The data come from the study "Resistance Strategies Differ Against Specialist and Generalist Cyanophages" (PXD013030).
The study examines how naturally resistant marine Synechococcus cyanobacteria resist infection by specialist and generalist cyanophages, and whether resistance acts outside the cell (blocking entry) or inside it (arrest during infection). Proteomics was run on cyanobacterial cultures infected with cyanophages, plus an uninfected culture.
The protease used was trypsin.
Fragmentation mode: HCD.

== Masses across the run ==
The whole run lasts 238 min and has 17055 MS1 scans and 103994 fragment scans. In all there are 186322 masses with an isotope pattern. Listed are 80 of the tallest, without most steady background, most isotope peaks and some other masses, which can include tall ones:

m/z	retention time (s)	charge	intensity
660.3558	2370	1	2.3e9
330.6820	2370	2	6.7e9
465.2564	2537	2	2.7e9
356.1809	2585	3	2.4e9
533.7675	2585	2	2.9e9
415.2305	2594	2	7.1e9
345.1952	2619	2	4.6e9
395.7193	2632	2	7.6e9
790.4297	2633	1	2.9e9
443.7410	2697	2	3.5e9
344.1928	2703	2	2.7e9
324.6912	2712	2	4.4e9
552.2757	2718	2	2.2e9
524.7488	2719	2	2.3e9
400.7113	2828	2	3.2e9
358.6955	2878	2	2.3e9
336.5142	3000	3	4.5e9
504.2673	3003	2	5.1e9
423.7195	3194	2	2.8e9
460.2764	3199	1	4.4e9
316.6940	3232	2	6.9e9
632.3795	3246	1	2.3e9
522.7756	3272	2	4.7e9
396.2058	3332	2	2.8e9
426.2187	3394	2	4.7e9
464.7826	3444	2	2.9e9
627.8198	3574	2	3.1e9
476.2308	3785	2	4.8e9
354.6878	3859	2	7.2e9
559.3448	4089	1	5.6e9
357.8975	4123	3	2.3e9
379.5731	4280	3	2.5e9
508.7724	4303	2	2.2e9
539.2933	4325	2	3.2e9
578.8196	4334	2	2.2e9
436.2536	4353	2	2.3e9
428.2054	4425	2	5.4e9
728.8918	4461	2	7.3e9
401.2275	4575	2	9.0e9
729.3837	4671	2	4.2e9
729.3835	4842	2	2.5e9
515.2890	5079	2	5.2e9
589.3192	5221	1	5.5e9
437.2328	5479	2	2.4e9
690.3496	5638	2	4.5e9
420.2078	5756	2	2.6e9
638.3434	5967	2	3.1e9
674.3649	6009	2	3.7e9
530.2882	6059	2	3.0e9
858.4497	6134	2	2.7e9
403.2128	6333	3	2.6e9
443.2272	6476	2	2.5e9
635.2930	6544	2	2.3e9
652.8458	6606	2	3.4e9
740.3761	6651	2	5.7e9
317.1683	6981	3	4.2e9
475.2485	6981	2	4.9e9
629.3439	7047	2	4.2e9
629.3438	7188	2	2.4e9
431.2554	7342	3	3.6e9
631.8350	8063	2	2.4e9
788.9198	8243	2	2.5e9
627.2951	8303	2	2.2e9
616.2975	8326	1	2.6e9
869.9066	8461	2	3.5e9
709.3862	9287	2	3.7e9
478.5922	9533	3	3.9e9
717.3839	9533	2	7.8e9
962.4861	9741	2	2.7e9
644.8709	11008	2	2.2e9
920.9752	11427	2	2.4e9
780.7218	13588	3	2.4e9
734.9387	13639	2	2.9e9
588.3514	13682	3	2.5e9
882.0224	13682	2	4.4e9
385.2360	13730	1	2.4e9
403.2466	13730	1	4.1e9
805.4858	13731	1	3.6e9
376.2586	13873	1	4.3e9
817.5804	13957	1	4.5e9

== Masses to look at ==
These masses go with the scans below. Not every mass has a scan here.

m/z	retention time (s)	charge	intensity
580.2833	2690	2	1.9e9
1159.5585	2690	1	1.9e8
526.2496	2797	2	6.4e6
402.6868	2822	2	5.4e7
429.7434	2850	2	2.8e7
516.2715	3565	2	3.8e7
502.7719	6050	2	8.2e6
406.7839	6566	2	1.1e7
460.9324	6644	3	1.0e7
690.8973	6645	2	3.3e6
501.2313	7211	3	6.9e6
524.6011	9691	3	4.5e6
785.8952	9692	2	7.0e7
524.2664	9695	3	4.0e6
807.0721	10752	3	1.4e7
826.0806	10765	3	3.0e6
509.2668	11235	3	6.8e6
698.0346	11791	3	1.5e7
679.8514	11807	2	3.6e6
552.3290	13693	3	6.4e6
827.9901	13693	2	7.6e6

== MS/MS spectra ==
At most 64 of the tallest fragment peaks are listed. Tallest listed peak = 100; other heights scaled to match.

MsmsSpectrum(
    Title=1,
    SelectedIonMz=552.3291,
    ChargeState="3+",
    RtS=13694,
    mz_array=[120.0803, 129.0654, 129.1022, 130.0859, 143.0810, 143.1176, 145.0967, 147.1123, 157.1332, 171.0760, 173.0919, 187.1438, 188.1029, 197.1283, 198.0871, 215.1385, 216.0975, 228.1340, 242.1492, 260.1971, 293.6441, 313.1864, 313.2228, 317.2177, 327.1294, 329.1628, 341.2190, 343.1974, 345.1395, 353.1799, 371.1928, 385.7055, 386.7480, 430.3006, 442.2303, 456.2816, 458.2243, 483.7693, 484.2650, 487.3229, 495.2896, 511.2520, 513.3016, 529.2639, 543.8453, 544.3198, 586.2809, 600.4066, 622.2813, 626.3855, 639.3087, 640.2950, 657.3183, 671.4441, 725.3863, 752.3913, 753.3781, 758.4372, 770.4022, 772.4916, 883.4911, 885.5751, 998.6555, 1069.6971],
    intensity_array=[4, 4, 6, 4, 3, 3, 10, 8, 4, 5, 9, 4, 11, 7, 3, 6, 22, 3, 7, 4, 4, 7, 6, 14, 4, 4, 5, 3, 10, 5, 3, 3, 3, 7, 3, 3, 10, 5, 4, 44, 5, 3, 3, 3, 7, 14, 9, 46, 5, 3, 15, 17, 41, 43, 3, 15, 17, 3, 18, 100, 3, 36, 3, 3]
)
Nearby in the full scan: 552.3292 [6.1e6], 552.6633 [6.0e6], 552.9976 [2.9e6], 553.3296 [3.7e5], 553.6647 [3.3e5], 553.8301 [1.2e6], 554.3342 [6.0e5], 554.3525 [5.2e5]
Interpreted peaks:
ion	m/z
y1 +K	147.1123
y2 +I	260.1971
y3 +G	317.2177
y4 +L	430.3006
y5 +G	487.3229
y6 +L	600.4066
y7 +A	671.4441
y8 +T	772.4916
y8++	386.7480
y9 +I	885.5751
y10 +L	998.6555
y11 +A	1069.6971
b2 +NT	216.0975
b3 +E	345.1395
b4 +I	458.2243
b5 +Q	586.2809
b6 +A	657.3183
b7 +L	770.4022
b8 +I	883.4911
y1-H2O	129.1022
y1-NH3	130.0859
b2-H2O	198.0871
b3-H2O	327.1294
b6-H2O	639.3087
b6-NH3	640.2950
b7-H2O	752.3913
b7-NH3	753.3781
a2	188.1029
internal TA-CO	145.0967
internal TA	173.0919
internal IT-CO	187.1438
internal IT-H2O	197.1283
internal IT	215.1385
internal GLG	228.1340
internal IQ	242.1492
internal IQA	313.1864
internal LGLG	341.2190
internal TALG	343.1974
internal EIQ-H2O	353.1799
internal EIQ	371.1928
internal EIQA	442.2303
Ranked matches:
#1 NTEIQALITALGLGIK - 99%

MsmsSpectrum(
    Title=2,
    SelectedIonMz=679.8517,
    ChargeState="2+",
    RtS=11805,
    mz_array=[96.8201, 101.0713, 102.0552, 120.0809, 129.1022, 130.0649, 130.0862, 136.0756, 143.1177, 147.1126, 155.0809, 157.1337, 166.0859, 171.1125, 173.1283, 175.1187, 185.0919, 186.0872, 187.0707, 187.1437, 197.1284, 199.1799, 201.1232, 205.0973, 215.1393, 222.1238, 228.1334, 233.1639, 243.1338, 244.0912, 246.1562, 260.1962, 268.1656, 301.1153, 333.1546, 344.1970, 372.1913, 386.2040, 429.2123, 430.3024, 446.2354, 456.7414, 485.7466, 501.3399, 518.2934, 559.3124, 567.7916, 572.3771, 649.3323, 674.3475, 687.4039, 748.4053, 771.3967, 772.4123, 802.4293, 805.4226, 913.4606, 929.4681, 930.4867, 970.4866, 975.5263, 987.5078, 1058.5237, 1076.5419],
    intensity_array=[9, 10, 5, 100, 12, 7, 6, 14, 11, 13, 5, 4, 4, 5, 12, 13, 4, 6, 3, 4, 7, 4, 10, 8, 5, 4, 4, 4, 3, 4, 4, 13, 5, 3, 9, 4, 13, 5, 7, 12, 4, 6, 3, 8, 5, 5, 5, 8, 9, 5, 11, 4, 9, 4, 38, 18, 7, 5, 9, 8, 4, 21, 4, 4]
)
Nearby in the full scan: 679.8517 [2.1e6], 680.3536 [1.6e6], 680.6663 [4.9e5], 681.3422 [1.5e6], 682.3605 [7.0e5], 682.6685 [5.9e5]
Interpreted peaks:
ion	m/z
y1 +K	147.1126
y2 +L	260.1962
y4 +GL	430.3024
y5 +A	501.3399
y6 +A	572.3771
y7 +D	687.4039
y8 +D	802.4293
y9 +Q	930.4867
y10 +G	987.5078
y11++ +F	567.7916
b3 +(-17.03)-QLF	372.1913
b4 +G	429.2123
y1-H2O	129.1022
y1-NH3	130.0862
y9-NH3	913.4606
y9-H2O++	456.7414
y10-NH3	970.4866
y10-NH3++	485.7466
a2	197.1284
a3	344.1970
internal GL-CO	143.1177
internal GL	171.1125
internal GQ	186.0872
internal DA	187.0707
internal FG	205.0973
internal QD	244.0912
internal GQD	301.1153
internal FGQ	333.1546
Imm-Q	101.0713
Imm-F	120.0809
Ranked matches:
#1 (-17.03)-QLFGQDDAAGLLK - 99%

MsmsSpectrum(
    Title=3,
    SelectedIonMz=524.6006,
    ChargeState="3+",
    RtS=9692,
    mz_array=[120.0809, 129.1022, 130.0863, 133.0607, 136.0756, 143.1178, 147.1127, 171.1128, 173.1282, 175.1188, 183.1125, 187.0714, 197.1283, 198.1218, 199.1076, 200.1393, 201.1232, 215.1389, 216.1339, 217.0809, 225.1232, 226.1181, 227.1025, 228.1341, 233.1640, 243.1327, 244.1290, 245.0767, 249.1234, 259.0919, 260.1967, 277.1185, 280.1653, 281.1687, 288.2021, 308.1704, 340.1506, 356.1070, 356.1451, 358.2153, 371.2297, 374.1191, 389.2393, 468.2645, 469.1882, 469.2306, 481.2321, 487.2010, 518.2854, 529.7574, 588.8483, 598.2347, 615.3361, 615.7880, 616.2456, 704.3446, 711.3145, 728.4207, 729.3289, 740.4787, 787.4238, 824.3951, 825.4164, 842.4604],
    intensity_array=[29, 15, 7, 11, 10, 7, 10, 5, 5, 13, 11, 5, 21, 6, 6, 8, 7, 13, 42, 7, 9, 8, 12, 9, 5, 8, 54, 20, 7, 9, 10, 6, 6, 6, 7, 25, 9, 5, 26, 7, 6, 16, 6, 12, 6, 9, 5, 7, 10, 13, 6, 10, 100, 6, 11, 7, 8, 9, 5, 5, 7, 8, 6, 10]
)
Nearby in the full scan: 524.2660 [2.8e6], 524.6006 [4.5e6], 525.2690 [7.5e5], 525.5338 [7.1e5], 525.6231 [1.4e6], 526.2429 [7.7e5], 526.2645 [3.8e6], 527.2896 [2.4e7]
Interpreted peaks:
ion	m/z
y1 +K	147.1127
y2 +I	260.1967
y3 +E	389.2393
y4 +E	518.2854
y5 +P	615.3361
y5++	308.1704
y6 +L	728.4207
y7 +N	842.4604
b2 +EL	243.1327
b4 +DE	487.2010
b5 +E	616.2456
b6 +L	729.3289
y1-H2O	129.1022
y1-NH3	130.0863
y3-H2O	371.2297
b2-H2O	225.1232
b3-H2O	340.1506
b4-H2O	469.1882
b5-H2O	598.2347
b6-H2O	711.3145
a2	215.1389
internal DEE-H2O	356.1070
internal PEE	356.1451
internal DEE	374.1191
internal LPEE	469.2306
Ranked matches:
#1 ELDEELNLPEEIK selected as M+1 - 99%

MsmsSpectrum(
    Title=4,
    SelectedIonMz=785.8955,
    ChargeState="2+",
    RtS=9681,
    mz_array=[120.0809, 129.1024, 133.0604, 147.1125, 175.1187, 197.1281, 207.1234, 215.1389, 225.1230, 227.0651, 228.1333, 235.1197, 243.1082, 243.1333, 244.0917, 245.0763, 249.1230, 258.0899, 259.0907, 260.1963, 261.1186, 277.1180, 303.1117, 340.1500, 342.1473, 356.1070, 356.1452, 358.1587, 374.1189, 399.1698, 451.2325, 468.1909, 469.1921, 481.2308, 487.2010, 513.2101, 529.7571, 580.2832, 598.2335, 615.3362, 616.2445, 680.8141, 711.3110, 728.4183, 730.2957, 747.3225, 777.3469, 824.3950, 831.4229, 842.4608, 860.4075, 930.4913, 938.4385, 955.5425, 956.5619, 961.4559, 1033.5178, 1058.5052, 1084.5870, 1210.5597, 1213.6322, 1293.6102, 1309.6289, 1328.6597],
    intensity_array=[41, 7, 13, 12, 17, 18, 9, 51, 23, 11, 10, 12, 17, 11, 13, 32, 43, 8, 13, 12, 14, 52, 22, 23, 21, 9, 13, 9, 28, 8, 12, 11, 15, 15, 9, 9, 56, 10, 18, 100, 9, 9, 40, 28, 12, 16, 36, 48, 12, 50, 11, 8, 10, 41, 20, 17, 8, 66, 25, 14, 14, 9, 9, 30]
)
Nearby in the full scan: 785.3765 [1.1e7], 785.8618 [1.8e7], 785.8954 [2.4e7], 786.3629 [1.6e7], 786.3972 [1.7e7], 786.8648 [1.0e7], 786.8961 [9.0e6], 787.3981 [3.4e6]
Interpreted peaks:
ion	m/z
y1 +K	147.1125
y2 +I	260.1963
y5 +PEE	615.3362
y6 +L	728.4183
y7 +N	842.4608
y8 +L	955.5425
y9 +E	1084.5870
y10 +E	1213.6322
y11 +D	1328.6597
b2 +EL	243.1333
b3 +D	358.1587
b4 +E	487.2010
b5 +E	616.2445
y1-H2O	129.1024
b2-H2O	225.1230
b3-H2O	340.1500
b4-H2O	469.1921
b5-H2O	598.2335
b6-H2O	711.3110
b8-H2O	938.4385
a2	215.1389
internal DEE-H2O	356.1070
internal PEE	356.1452
internal DEE	374.1189
Ranked matches:
#1 ELDEELNLPEEIK - 99%
Probably mixed in: FEFDTVDKLDVQN, 2+, precursor 785.37. Ions: y1 133.0604, y2 261.1186, b2 277.1180, y7 831.4229, y8 930.4913, b10 1210.5597, b11 1309.6289

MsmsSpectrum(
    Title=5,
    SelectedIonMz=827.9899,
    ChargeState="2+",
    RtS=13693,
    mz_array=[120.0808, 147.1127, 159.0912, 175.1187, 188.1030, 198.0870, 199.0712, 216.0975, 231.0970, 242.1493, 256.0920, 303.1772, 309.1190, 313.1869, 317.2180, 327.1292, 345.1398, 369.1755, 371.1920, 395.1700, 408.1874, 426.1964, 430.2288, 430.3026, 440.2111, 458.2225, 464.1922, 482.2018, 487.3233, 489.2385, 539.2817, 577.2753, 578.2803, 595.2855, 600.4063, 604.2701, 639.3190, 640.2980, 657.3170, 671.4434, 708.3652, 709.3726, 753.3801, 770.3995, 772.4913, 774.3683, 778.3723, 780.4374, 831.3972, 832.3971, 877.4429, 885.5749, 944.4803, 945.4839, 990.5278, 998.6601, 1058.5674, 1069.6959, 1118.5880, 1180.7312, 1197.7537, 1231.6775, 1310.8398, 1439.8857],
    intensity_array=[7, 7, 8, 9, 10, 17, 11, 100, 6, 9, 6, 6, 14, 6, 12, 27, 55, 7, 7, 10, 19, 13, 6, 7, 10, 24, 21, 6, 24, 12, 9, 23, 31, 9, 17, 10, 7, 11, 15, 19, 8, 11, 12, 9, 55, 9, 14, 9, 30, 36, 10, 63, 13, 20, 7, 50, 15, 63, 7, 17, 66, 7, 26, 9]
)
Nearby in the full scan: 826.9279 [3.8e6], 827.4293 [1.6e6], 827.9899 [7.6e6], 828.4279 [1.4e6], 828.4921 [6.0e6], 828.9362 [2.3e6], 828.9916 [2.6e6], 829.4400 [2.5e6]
Same neutral mass as scan 1, at another charge and at about the same time. Recurring here: that scan's y4, y5, y6, y7, y8, y9, y10 and y11.
Interpreted peaks:
ion	m/z
y1 +K	147.1127
y3 +GI	317.2180
y4 +L	430.3026
y5 +G	487.3233
y6 +L	600.4063
y7 +A	671.4434
y8 +T	772.4913
y9 +I	885.5749
y10 +L	998.6601
y11 +A	1069.6959
y12 +Q	1197.7537
y13 +I	1310.8398
y14 +E	1439.8857
b2 +NT	216.0975
b3 +E	345.1398
b4 +I	458.2225
b6 +QA	657.3170
b7 +L	770.3995
y12-NH3	1180.7312
b2-H2O	198.0870
b2-NH3	199.0712
b3-H2O	327.1292
b4-H2O	440.2111
b6-NH3	640.2980
b7-NH3	753.3801
a2	188.1030
a4	430.2288
internal TE	231.0970
internal IQ	242.1493
internal IQA	313.1869
internal EIQ	371.1920
Ranked matches:
#1 NTEIQALITALGLGIK - 99%

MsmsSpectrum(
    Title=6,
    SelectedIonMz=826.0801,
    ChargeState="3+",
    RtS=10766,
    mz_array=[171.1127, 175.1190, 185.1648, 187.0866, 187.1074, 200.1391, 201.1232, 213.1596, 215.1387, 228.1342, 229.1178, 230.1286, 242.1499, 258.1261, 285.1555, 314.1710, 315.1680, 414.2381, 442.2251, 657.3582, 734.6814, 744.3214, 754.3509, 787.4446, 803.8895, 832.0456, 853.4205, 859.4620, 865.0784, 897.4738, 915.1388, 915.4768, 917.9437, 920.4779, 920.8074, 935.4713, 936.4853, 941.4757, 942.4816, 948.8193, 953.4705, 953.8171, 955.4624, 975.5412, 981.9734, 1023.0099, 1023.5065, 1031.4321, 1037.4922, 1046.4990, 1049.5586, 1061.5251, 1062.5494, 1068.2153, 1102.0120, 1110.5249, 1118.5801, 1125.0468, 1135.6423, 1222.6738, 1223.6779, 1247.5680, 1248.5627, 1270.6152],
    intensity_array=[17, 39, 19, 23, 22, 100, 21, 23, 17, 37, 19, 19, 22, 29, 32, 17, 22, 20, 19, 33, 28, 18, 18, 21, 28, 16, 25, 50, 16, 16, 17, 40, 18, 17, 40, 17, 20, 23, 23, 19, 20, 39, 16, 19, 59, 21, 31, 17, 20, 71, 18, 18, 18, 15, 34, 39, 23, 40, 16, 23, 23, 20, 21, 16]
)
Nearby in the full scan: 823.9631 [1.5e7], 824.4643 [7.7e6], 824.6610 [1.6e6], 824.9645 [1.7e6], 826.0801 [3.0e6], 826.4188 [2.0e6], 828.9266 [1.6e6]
Interpreted peaks:
ion	m/z
y7	657.3582
y12	1270.6152
y18++	941.4757
y19++ +Y	1023.0099
y21++ +GF	1125.0468
b2 +(+57.02)-AV	228.1342
b3 +G	285.1555
y2-NH3	187.1074
a2	200.1391
y19++ M+1	1023.5065
Ranked matches:
#1 (+57.02)-AVGFYGDLVNINAYHQPGVEAGK - 30%
#2 another sequence or form - 70%

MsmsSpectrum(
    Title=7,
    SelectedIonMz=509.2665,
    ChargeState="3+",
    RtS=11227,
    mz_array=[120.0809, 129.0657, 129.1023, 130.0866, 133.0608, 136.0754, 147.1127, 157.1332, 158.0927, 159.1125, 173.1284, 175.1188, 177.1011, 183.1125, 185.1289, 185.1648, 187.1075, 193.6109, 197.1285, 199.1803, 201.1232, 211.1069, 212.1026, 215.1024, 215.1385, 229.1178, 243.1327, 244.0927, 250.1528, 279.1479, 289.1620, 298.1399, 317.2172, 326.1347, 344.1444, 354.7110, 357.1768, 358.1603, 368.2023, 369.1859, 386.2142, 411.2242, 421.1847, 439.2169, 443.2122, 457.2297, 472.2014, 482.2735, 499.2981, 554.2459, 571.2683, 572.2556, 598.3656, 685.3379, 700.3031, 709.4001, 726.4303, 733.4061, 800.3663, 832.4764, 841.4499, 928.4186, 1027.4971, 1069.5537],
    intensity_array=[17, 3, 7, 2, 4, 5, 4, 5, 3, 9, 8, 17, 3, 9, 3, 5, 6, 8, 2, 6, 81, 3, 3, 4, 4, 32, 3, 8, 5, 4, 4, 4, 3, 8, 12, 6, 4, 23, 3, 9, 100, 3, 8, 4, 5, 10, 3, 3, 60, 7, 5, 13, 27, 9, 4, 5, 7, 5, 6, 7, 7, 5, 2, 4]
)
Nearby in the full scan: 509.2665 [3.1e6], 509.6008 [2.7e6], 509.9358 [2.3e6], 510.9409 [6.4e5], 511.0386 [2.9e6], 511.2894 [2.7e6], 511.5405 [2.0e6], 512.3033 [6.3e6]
Interpreted peaks:
ion	m/z
y1 +R	175.1188
y2 +N	289.1620
y3 +P	386.2142
y3++	193.6109
y4 +L	499.2981
y4++	250.1528
y5 +V	598.3656
y6 +Q	726.4303
y7 +D	841.4499
y9 +DL	1069.5537
b2 +DL	229.1178
b3 +E	358.1603
b4 +V	457.2297
b5 +D	572.2556
b6 +L	685.3379
b7 +D	800.3663
b8 +Q	928.4186
b9 +V	1027.4971
y1-NH3	158.0927
y3-H2O	368.2023
y3-NH3	369.1859
y4-NH3	482.2735
y6-NH3	709.4001
b2-H2O	211.1069
b4-H2O	439.2169
b5-H2O	554.2459
a2	201.1232
internal VD-CO	187.1075
internal PN	212.1026
internal VD	215.1024
internal LE-CO	215.1385
internal LE	243.1327
internal DQ	244.0927
internal EVD-H2O	326.1347
internal EVD	344.1444
internal LDQ	357.1768
internal VDLD	443.2122
internal DLDQ	472.2014
Ranked matches:
#1 DLEVDLDQVLPNR - 99%

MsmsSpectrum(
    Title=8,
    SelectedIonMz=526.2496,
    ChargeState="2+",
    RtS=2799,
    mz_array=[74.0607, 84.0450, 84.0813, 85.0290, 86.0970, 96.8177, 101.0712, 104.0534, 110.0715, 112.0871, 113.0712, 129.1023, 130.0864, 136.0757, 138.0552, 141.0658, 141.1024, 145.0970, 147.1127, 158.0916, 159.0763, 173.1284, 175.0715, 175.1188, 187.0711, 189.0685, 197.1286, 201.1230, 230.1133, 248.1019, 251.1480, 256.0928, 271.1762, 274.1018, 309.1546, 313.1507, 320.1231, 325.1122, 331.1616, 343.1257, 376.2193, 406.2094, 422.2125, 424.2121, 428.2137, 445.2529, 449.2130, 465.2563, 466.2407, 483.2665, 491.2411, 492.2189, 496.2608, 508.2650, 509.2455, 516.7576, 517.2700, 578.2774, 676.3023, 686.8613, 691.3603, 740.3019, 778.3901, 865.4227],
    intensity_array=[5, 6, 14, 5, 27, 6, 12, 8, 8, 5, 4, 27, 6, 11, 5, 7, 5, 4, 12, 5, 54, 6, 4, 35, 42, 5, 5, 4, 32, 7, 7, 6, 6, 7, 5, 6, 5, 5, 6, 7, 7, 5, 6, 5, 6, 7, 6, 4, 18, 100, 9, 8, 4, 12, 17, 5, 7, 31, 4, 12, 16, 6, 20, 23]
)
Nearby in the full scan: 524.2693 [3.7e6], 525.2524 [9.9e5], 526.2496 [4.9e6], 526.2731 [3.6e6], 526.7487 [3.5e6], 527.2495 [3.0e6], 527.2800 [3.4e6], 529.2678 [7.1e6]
Interpreted peaks:
ion	m/z
y1 +K	147.1127
y3 +TQ	376.2193
y4 +D	491.2411
y5 +S	578.2774
y6 +L	691.3603
y7 +S	778.3901
y8 +S	865.4227
b2 +DA	187.0711
b3 +S	274.1018
y1-H2O	129.1023
y1-NH3	130.0864
y8-H2O++	424.2121
b3-H2O	256.0928
b4-H2O	343.1257
a2	159.0763
Imm-T	74.0607
Imm-Q-NH3	84.0450
Imm-K-NH3	84.0813
Imm-L/I	86.0970
Imm-Q	101.0712
Ranked matches:
#1 DASSLSDTQK - 99%

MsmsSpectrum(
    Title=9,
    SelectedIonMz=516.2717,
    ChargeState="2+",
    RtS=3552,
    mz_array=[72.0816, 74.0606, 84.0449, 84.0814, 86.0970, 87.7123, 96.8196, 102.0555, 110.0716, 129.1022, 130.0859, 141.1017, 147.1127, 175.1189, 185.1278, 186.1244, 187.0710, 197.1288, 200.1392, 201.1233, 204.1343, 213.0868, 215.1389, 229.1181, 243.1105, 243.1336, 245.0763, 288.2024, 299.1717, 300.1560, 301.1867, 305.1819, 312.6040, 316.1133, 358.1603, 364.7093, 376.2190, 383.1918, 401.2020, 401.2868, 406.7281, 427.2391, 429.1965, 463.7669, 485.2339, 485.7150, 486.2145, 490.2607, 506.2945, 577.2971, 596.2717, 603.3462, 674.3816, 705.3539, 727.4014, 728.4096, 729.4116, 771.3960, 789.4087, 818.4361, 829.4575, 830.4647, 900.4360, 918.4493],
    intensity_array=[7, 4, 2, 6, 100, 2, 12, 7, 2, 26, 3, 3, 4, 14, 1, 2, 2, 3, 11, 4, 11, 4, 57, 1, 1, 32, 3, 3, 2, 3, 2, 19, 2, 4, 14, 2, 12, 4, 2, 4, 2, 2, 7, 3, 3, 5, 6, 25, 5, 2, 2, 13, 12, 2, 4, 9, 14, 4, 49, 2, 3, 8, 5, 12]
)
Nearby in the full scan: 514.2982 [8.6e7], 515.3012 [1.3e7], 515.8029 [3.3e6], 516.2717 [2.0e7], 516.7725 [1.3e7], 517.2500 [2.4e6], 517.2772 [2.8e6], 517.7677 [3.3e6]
Interpreted peaks: nothing assigned
Ranked matches: unassigned

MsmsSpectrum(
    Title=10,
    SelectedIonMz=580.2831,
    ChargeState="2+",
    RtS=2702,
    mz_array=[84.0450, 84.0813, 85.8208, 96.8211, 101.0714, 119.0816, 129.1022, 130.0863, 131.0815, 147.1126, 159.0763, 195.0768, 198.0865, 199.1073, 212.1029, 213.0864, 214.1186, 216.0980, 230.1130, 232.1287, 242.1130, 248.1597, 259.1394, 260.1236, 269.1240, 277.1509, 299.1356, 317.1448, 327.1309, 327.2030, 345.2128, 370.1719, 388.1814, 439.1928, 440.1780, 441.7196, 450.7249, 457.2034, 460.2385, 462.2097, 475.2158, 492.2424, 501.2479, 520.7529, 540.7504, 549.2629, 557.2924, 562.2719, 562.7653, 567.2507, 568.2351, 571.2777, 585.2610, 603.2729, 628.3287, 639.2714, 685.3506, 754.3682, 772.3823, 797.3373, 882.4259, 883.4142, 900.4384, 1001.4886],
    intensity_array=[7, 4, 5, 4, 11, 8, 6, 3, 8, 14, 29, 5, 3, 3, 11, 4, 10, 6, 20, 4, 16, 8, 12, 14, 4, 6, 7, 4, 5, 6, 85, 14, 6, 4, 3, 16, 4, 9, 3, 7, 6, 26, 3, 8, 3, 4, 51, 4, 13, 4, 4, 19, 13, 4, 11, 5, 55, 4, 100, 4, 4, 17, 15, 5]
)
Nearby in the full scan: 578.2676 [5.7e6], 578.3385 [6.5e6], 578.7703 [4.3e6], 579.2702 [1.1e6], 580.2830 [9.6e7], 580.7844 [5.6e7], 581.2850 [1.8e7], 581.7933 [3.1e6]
Interpreted peaks:
ion	m/z
y1 +K	147.1126
y2 +T	248.1597
y3 +P	345.2128
y4 +D	460.2385
y5 +P	557.2924
y6 +A	628.3287
y7 +G	685.3506
y8 +S	772.3823
y9 +Q	900.4384
y9++	450.7249
y10 +T	1001.4886
y10++	501.2479
b2 +TG	159.0763
b3 +T	260.1236
b4 +Q	388.1814
b5 +S	475.2158
b7 +GA	603.2729
y1-H2O	129.1022
y1-NH3	130.0863
y3-H2O	327.2030
y8-H2O	754.3682
y9-H2O	882.4259
y9-NH3	883.4142
y9-H2O++	441.7196
y10-H2O++	492.2424
y11-H2O++	520.7529
b3-H2O	242.1130
b4-H2O	370.1719
b5-H2O	457.2034
b7-H2O	585.2610
b9-H2O	797.3373
a2	131.0815
a3	232.1287
precursor-H2O++	571.2777
internal QS-H2O	198.0865
internal PT	199.1073
internal TQ-H2O	212.1029
internal PD	213.0864
internal QS	216.0980
internal TQ	230.1130
internal TQS-H2O	299.1356
internal TQS	317.1448
Imm-Q-NH3	84.0450
Imm-K-NH3	84.0813
Imm-Q	101.0714
Ranked matches:
#1 TGTQSGAPDPTK - 99%

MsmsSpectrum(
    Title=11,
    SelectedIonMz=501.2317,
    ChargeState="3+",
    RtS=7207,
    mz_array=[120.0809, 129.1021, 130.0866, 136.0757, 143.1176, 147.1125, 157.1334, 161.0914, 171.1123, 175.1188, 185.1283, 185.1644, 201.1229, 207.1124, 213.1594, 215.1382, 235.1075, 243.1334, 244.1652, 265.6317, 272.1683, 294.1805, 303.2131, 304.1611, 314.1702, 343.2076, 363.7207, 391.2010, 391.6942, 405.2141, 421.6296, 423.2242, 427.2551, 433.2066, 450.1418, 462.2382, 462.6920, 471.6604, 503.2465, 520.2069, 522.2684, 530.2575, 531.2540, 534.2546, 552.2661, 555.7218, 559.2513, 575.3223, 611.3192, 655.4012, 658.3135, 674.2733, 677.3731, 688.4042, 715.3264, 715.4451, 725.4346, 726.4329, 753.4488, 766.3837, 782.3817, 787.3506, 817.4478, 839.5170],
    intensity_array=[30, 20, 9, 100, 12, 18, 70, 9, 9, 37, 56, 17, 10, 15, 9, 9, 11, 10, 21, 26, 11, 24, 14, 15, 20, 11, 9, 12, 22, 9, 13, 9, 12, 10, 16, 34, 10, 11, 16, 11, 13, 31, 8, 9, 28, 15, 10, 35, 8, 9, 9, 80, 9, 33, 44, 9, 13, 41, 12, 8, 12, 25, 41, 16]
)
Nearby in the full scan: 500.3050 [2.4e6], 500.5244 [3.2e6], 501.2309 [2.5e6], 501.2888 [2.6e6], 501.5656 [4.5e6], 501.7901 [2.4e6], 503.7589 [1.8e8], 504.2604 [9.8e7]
Interpreted peaks:
ion	m/z
y1 +K	147.1125
y2 +F	294.1805
y3 +E	423.2242
y4 +E	552.2661
y5 +Y	715.3264
b5	559.2513
b6 +D	674.2733
b7 +L	787.3506
y1-H2O	129.1021
y1-NH3	130.0866
y3-H2O	405.2141
y4-H2O	534.2546
a5	531.2540
Imm-F	120.0809
Imm-Y	136.0757
Ranked matches:
#1 TREGN(+0.98)DLYEEFK - 95%

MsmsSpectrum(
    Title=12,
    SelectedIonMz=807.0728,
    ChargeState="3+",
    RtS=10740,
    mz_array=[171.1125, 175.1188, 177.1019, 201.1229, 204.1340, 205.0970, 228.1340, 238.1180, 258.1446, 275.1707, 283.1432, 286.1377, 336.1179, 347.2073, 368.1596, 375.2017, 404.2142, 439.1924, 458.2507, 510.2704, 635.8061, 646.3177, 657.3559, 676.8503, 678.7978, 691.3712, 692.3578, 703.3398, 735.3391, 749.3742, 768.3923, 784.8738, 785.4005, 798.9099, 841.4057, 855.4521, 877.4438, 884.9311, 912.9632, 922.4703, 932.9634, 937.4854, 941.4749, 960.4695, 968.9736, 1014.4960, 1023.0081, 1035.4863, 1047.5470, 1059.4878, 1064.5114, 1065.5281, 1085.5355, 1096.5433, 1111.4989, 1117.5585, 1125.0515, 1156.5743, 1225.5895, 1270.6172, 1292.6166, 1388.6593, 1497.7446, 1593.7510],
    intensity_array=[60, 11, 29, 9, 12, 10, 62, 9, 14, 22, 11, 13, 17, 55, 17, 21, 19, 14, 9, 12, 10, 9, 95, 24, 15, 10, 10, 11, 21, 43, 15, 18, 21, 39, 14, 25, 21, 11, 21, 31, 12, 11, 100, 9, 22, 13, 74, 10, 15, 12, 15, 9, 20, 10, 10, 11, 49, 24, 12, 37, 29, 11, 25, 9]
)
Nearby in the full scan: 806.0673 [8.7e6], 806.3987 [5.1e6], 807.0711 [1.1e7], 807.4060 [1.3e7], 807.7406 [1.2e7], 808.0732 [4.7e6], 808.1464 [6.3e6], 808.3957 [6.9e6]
Interpreted peaks:
ion	m/z
y2 +GK	204.1340
y3 +A	275.1707
y4 +E	404.2142
y7 +PGV	657.3559
y10 +YHQ	1085.5355
y11 +A	1156.5743
y12 +N	1270.6172
y12++	635.8061
y13++ +I	692.3578
y14++ +N	749.3742
y15++ +V	798.9099
y16++ +L	855.4521
y17++ +D	912.9632
y18++ +G	941.4749
y19++ +Y	1023.0081
y20++ +F	1096.5433
y21++ +G	1125.0515
b2 +AV	171.1125
b3 +G	228.1340
b4 +F	375.2017
b9	922.4703
b14	1497.7446
y3-NH3	258.1446
y8-NH3	768.3923
y18-NH3++	932.9634
y19-NH3++	1014.4960
b20-NH3++	1064.5114
a4	347.2073
internal GF-CO	177.1019
internal GF	205.0970
internal GDL	286.1377
internal YGD	336.1179
internal GFY	368.1596
Ranked matches:
#1 AVGFYGDLVNINAYHQPGVEAGK - 99%

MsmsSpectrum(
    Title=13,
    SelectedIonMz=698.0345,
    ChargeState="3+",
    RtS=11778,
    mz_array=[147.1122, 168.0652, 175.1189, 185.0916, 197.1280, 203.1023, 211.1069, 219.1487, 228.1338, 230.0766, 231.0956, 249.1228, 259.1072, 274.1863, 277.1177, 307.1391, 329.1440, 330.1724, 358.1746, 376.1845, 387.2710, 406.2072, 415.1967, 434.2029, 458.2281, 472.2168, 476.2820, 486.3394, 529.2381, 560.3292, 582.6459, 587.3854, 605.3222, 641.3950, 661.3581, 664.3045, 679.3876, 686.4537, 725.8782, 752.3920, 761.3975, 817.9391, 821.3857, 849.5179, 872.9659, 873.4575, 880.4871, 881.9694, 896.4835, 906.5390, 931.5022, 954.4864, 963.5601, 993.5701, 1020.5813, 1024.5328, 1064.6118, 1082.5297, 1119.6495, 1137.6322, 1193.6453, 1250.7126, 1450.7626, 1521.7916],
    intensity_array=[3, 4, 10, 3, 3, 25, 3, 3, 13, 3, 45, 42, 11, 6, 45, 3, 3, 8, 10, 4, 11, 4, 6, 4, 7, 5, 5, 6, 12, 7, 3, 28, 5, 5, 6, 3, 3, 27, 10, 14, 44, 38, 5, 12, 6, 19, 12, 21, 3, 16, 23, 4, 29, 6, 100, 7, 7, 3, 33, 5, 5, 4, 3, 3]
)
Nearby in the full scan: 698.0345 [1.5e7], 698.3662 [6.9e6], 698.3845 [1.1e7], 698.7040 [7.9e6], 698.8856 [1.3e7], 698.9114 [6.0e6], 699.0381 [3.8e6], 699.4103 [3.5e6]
Interpreted peaks:
ion	m/z
y1 +R	175.1189
y4 +TLS	476.2820
y5 +E	605.3222
y6 +F	752.3920
y7 +K	880.4871
y8 +I	993.5701
y9 +A	1064.6118
y10 +E	1193.6453
y11++ +Q	661.3581
y12 +E	1450.7626
y12++	725.8782
y13 +A	1521.7916
y13++	761.3975
y14++ +I	817.9391
y15++ +Q	881.9694
y16++ +V	931.5022
b2 +TE	231.0956
b4 +VQ	458.2281
y15-H2O++	872.9659
y15-NH3++	873.4575
a2	203.1023
internal AEQ	329.1440
Ranked matches:
#1 TEVQIAEQEAIKFETLSR - 99%
Probably mixed in: EFVGGGYVTVLVR, 2+, precursor 698.38. Ions: y2 274.1863, b2 277.1177, b3 376.1845, y3 387.2710, y4 486.3394, y5 587.3854, y6 686.4537, y7 849.5179, y8 906.5390, y9 963.5601, y10 1020.5813, y11 1119.6495

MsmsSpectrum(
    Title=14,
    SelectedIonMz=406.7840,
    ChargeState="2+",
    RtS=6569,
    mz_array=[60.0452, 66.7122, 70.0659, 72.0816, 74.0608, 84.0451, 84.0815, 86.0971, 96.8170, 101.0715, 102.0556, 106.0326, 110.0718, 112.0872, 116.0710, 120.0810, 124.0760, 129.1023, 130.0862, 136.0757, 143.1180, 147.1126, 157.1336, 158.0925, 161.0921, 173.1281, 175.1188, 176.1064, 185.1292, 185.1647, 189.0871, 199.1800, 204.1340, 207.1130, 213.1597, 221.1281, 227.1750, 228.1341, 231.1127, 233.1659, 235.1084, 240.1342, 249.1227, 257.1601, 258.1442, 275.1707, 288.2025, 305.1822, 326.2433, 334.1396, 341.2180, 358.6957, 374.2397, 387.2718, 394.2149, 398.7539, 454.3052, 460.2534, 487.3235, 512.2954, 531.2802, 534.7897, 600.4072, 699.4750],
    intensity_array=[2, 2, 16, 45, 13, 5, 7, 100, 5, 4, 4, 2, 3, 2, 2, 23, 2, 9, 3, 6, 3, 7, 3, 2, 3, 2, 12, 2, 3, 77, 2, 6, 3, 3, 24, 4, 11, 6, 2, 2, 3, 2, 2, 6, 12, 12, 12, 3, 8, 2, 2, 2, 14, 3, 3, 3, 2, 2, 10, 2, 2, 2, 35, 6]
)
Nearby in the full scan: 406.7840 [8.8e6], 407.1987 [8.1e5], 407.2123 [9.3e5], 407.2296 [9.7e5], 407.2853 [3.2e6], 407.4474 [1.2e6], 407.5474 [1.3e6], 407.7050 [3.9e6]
Interpreted peaks:
ion	m/z
y1 +K	147.1126
y2 +Q	275.1707
y3 +V	374.2397
y4 +L	487.3235
y5 +L	600.4072
y6 +V	699.4750
b2 +LV	213.1597
b3 +L	326.2433
y1-H2O	129.1023
y1-NH3	130.0862
y2-H2O	257.1601
y2-NH3	258.1442
a2	185.1647
internal LL-CO	199.1800
internal LL	227.1750
internal VQ	228.1341
internal LVQ	341.2180
internal LLVQ	454.3052
Imm-V	72.0816
Imm-Q-NH3	84.0451
Imm-K-NH3	84.0815
Imm-L/I	86.0971
Imm-Q	101.0715
Ranked matches:
#1 LVLLVQK - 99%

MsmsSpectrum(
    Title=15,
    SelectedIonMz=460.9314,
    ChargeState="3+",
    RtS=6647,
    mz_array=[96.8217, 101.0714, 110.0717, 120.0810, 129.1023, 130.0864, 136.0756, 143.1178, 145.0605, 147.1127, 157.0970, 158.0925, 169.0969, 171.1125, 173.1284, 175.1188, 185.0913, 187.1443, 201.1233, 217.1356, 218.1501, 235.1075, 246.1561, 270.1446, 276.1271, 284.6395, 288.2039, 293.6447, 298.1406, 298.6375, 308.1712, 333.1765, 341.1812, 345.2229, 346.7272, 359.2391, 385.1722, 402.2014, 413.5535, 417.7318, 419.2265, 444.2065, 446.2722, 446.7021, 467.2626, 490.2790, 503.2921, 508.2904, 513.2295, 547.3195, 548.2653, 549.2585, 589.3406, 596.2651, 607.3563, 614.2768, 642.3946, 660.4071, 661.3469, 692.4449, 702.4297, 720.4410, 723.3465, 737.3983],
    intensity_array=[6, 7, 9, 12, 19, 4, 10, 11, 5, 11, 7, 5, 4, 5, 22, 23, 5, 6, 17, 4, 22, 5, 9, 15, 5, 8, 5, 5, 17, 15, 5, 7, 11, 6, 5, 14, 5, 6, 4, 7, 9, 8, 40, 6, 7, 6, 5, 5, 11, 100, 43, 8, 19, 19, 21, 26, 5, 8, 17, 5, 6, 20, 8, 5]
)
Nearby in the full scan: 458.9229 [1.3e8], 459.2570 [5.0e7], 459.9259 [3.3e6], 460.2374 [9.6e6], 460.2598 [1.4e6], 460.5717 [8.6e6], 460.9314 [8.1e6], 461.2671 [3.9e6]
Interpreted peaks:
ion	m/z
y1 +K	147.1127
y2 +A	218.1501
y3 +D	333.1765
y6 +SGA	548.2653
y7 +L	661.3469
b2 +LG	171.1125
b3 +H	308.1712
b5 +VT	508.2904
b6 +V	607.3563
b7 +L	720.4410
y1-H2O	129.1023
y1-NH3	130.0864
y2-NH3	201.1233
y5-NH3	444.2065
b5-H2O	490.2790
b6-H2O	589.3406
b7-H2O	702.4297
a2	143.1178
a7	692.4449
Imm-H	110.0717
Ranked matches:
#1 LGHVTVLLSGADAK - 99%

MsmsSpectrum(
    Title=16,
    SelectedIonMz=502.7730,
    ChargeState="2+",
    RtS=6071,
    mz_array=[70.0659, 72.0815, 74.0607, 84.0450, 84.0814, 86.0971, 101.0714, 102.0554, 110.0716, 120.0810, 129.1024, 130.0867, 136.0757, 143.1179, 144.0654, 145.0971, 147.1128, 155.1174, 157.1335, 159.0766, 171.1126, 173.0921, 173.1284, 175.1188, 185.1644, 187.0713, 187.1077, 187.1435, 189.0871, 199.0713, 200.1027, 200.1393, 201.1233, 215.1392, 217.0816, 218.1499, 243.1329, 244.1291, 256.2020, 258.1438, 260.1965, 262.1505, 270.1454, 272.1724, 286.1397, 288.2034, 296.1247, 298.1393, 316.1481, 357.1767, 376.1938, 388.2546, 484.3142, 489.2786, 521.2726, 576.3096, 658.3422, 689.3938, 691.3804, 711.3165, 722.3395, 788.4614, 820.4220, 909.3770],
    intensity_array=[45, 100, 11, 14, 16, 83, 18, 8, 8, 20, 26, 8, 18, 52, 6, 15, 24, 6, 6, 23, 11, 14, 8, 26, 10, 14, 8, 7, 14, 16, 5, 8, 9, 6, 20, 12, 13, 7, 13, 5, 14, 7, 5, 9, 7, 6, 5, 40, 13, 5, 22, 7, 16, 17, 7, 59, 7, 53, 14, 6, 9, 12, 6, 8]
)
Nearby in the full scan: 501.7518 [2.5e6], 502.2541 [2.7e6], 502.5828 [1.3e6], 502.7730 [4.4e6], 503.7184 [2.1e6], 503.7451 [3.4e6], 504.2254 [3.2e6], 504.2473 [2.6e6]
Interpreted peaks:
ion	m/z
y1 +R	175.1188
y2 +S	262.1505
y4 +GG	376.1938
y5 +L	489.2786
y6 +S	576.3096
y7 +L	689.3938
y8 +V	788.4614
b2 +DT	217.0816
b3 +V	316.1481
b2-H2O	199.0713
b3-H2O	298.1393
a2	189.0871
internal LG-CO	143.1179
internal LG	171.1126
internal TV-CO	173.1284
internal TV	201.1233
internal SLG	258.1438
Imm-V	72.0815
Imm-T	74.0607
Imm-L/I	86.0971
Ranked matches:
#1 DTVLSLGGSR - 99%

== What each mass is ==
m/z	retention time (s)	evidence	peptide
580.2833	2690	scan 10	TGTQSGAPDPTK
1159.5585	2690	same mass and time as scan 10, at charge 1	TGTQSGAPDPTK
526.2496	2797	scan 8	DASSLSDTQK
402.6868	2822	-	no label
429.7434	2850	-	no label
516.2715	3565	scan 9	no label
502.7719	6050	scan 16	DTVLSLGGSR
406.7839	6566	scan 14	LVLLVQK
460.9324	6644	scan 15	LGHVTVLLSGADAK
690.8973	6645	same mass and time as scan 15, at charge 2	LGHVTVLLSGADAK
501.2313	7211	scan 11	TREGN(+0.98)DLYEEFK
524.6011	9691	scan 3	ELDEELNLPEEIK selected as M+1
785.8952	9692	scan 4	ELDEELNLPEEIK
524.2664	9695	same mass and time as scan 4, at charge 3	ELDEELNLPEEIK
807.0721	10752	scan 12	AVGFYGDLVNINAYHQPGVEAGK
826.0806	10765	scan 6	(+57.02)-AVGFYGDLVNINAYHQPGVEAGK (only a guess)
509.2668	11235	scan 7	DLEVDLDQVLPNR
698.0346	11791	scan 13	TEVQIAEQEAIKFETLSR
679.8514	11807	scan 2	(-17.03)-QLFGQDDAAGLLK
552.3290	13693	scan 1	NTEIQALITALGLGIK
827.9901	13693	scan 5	NTEIQALITALGLGIK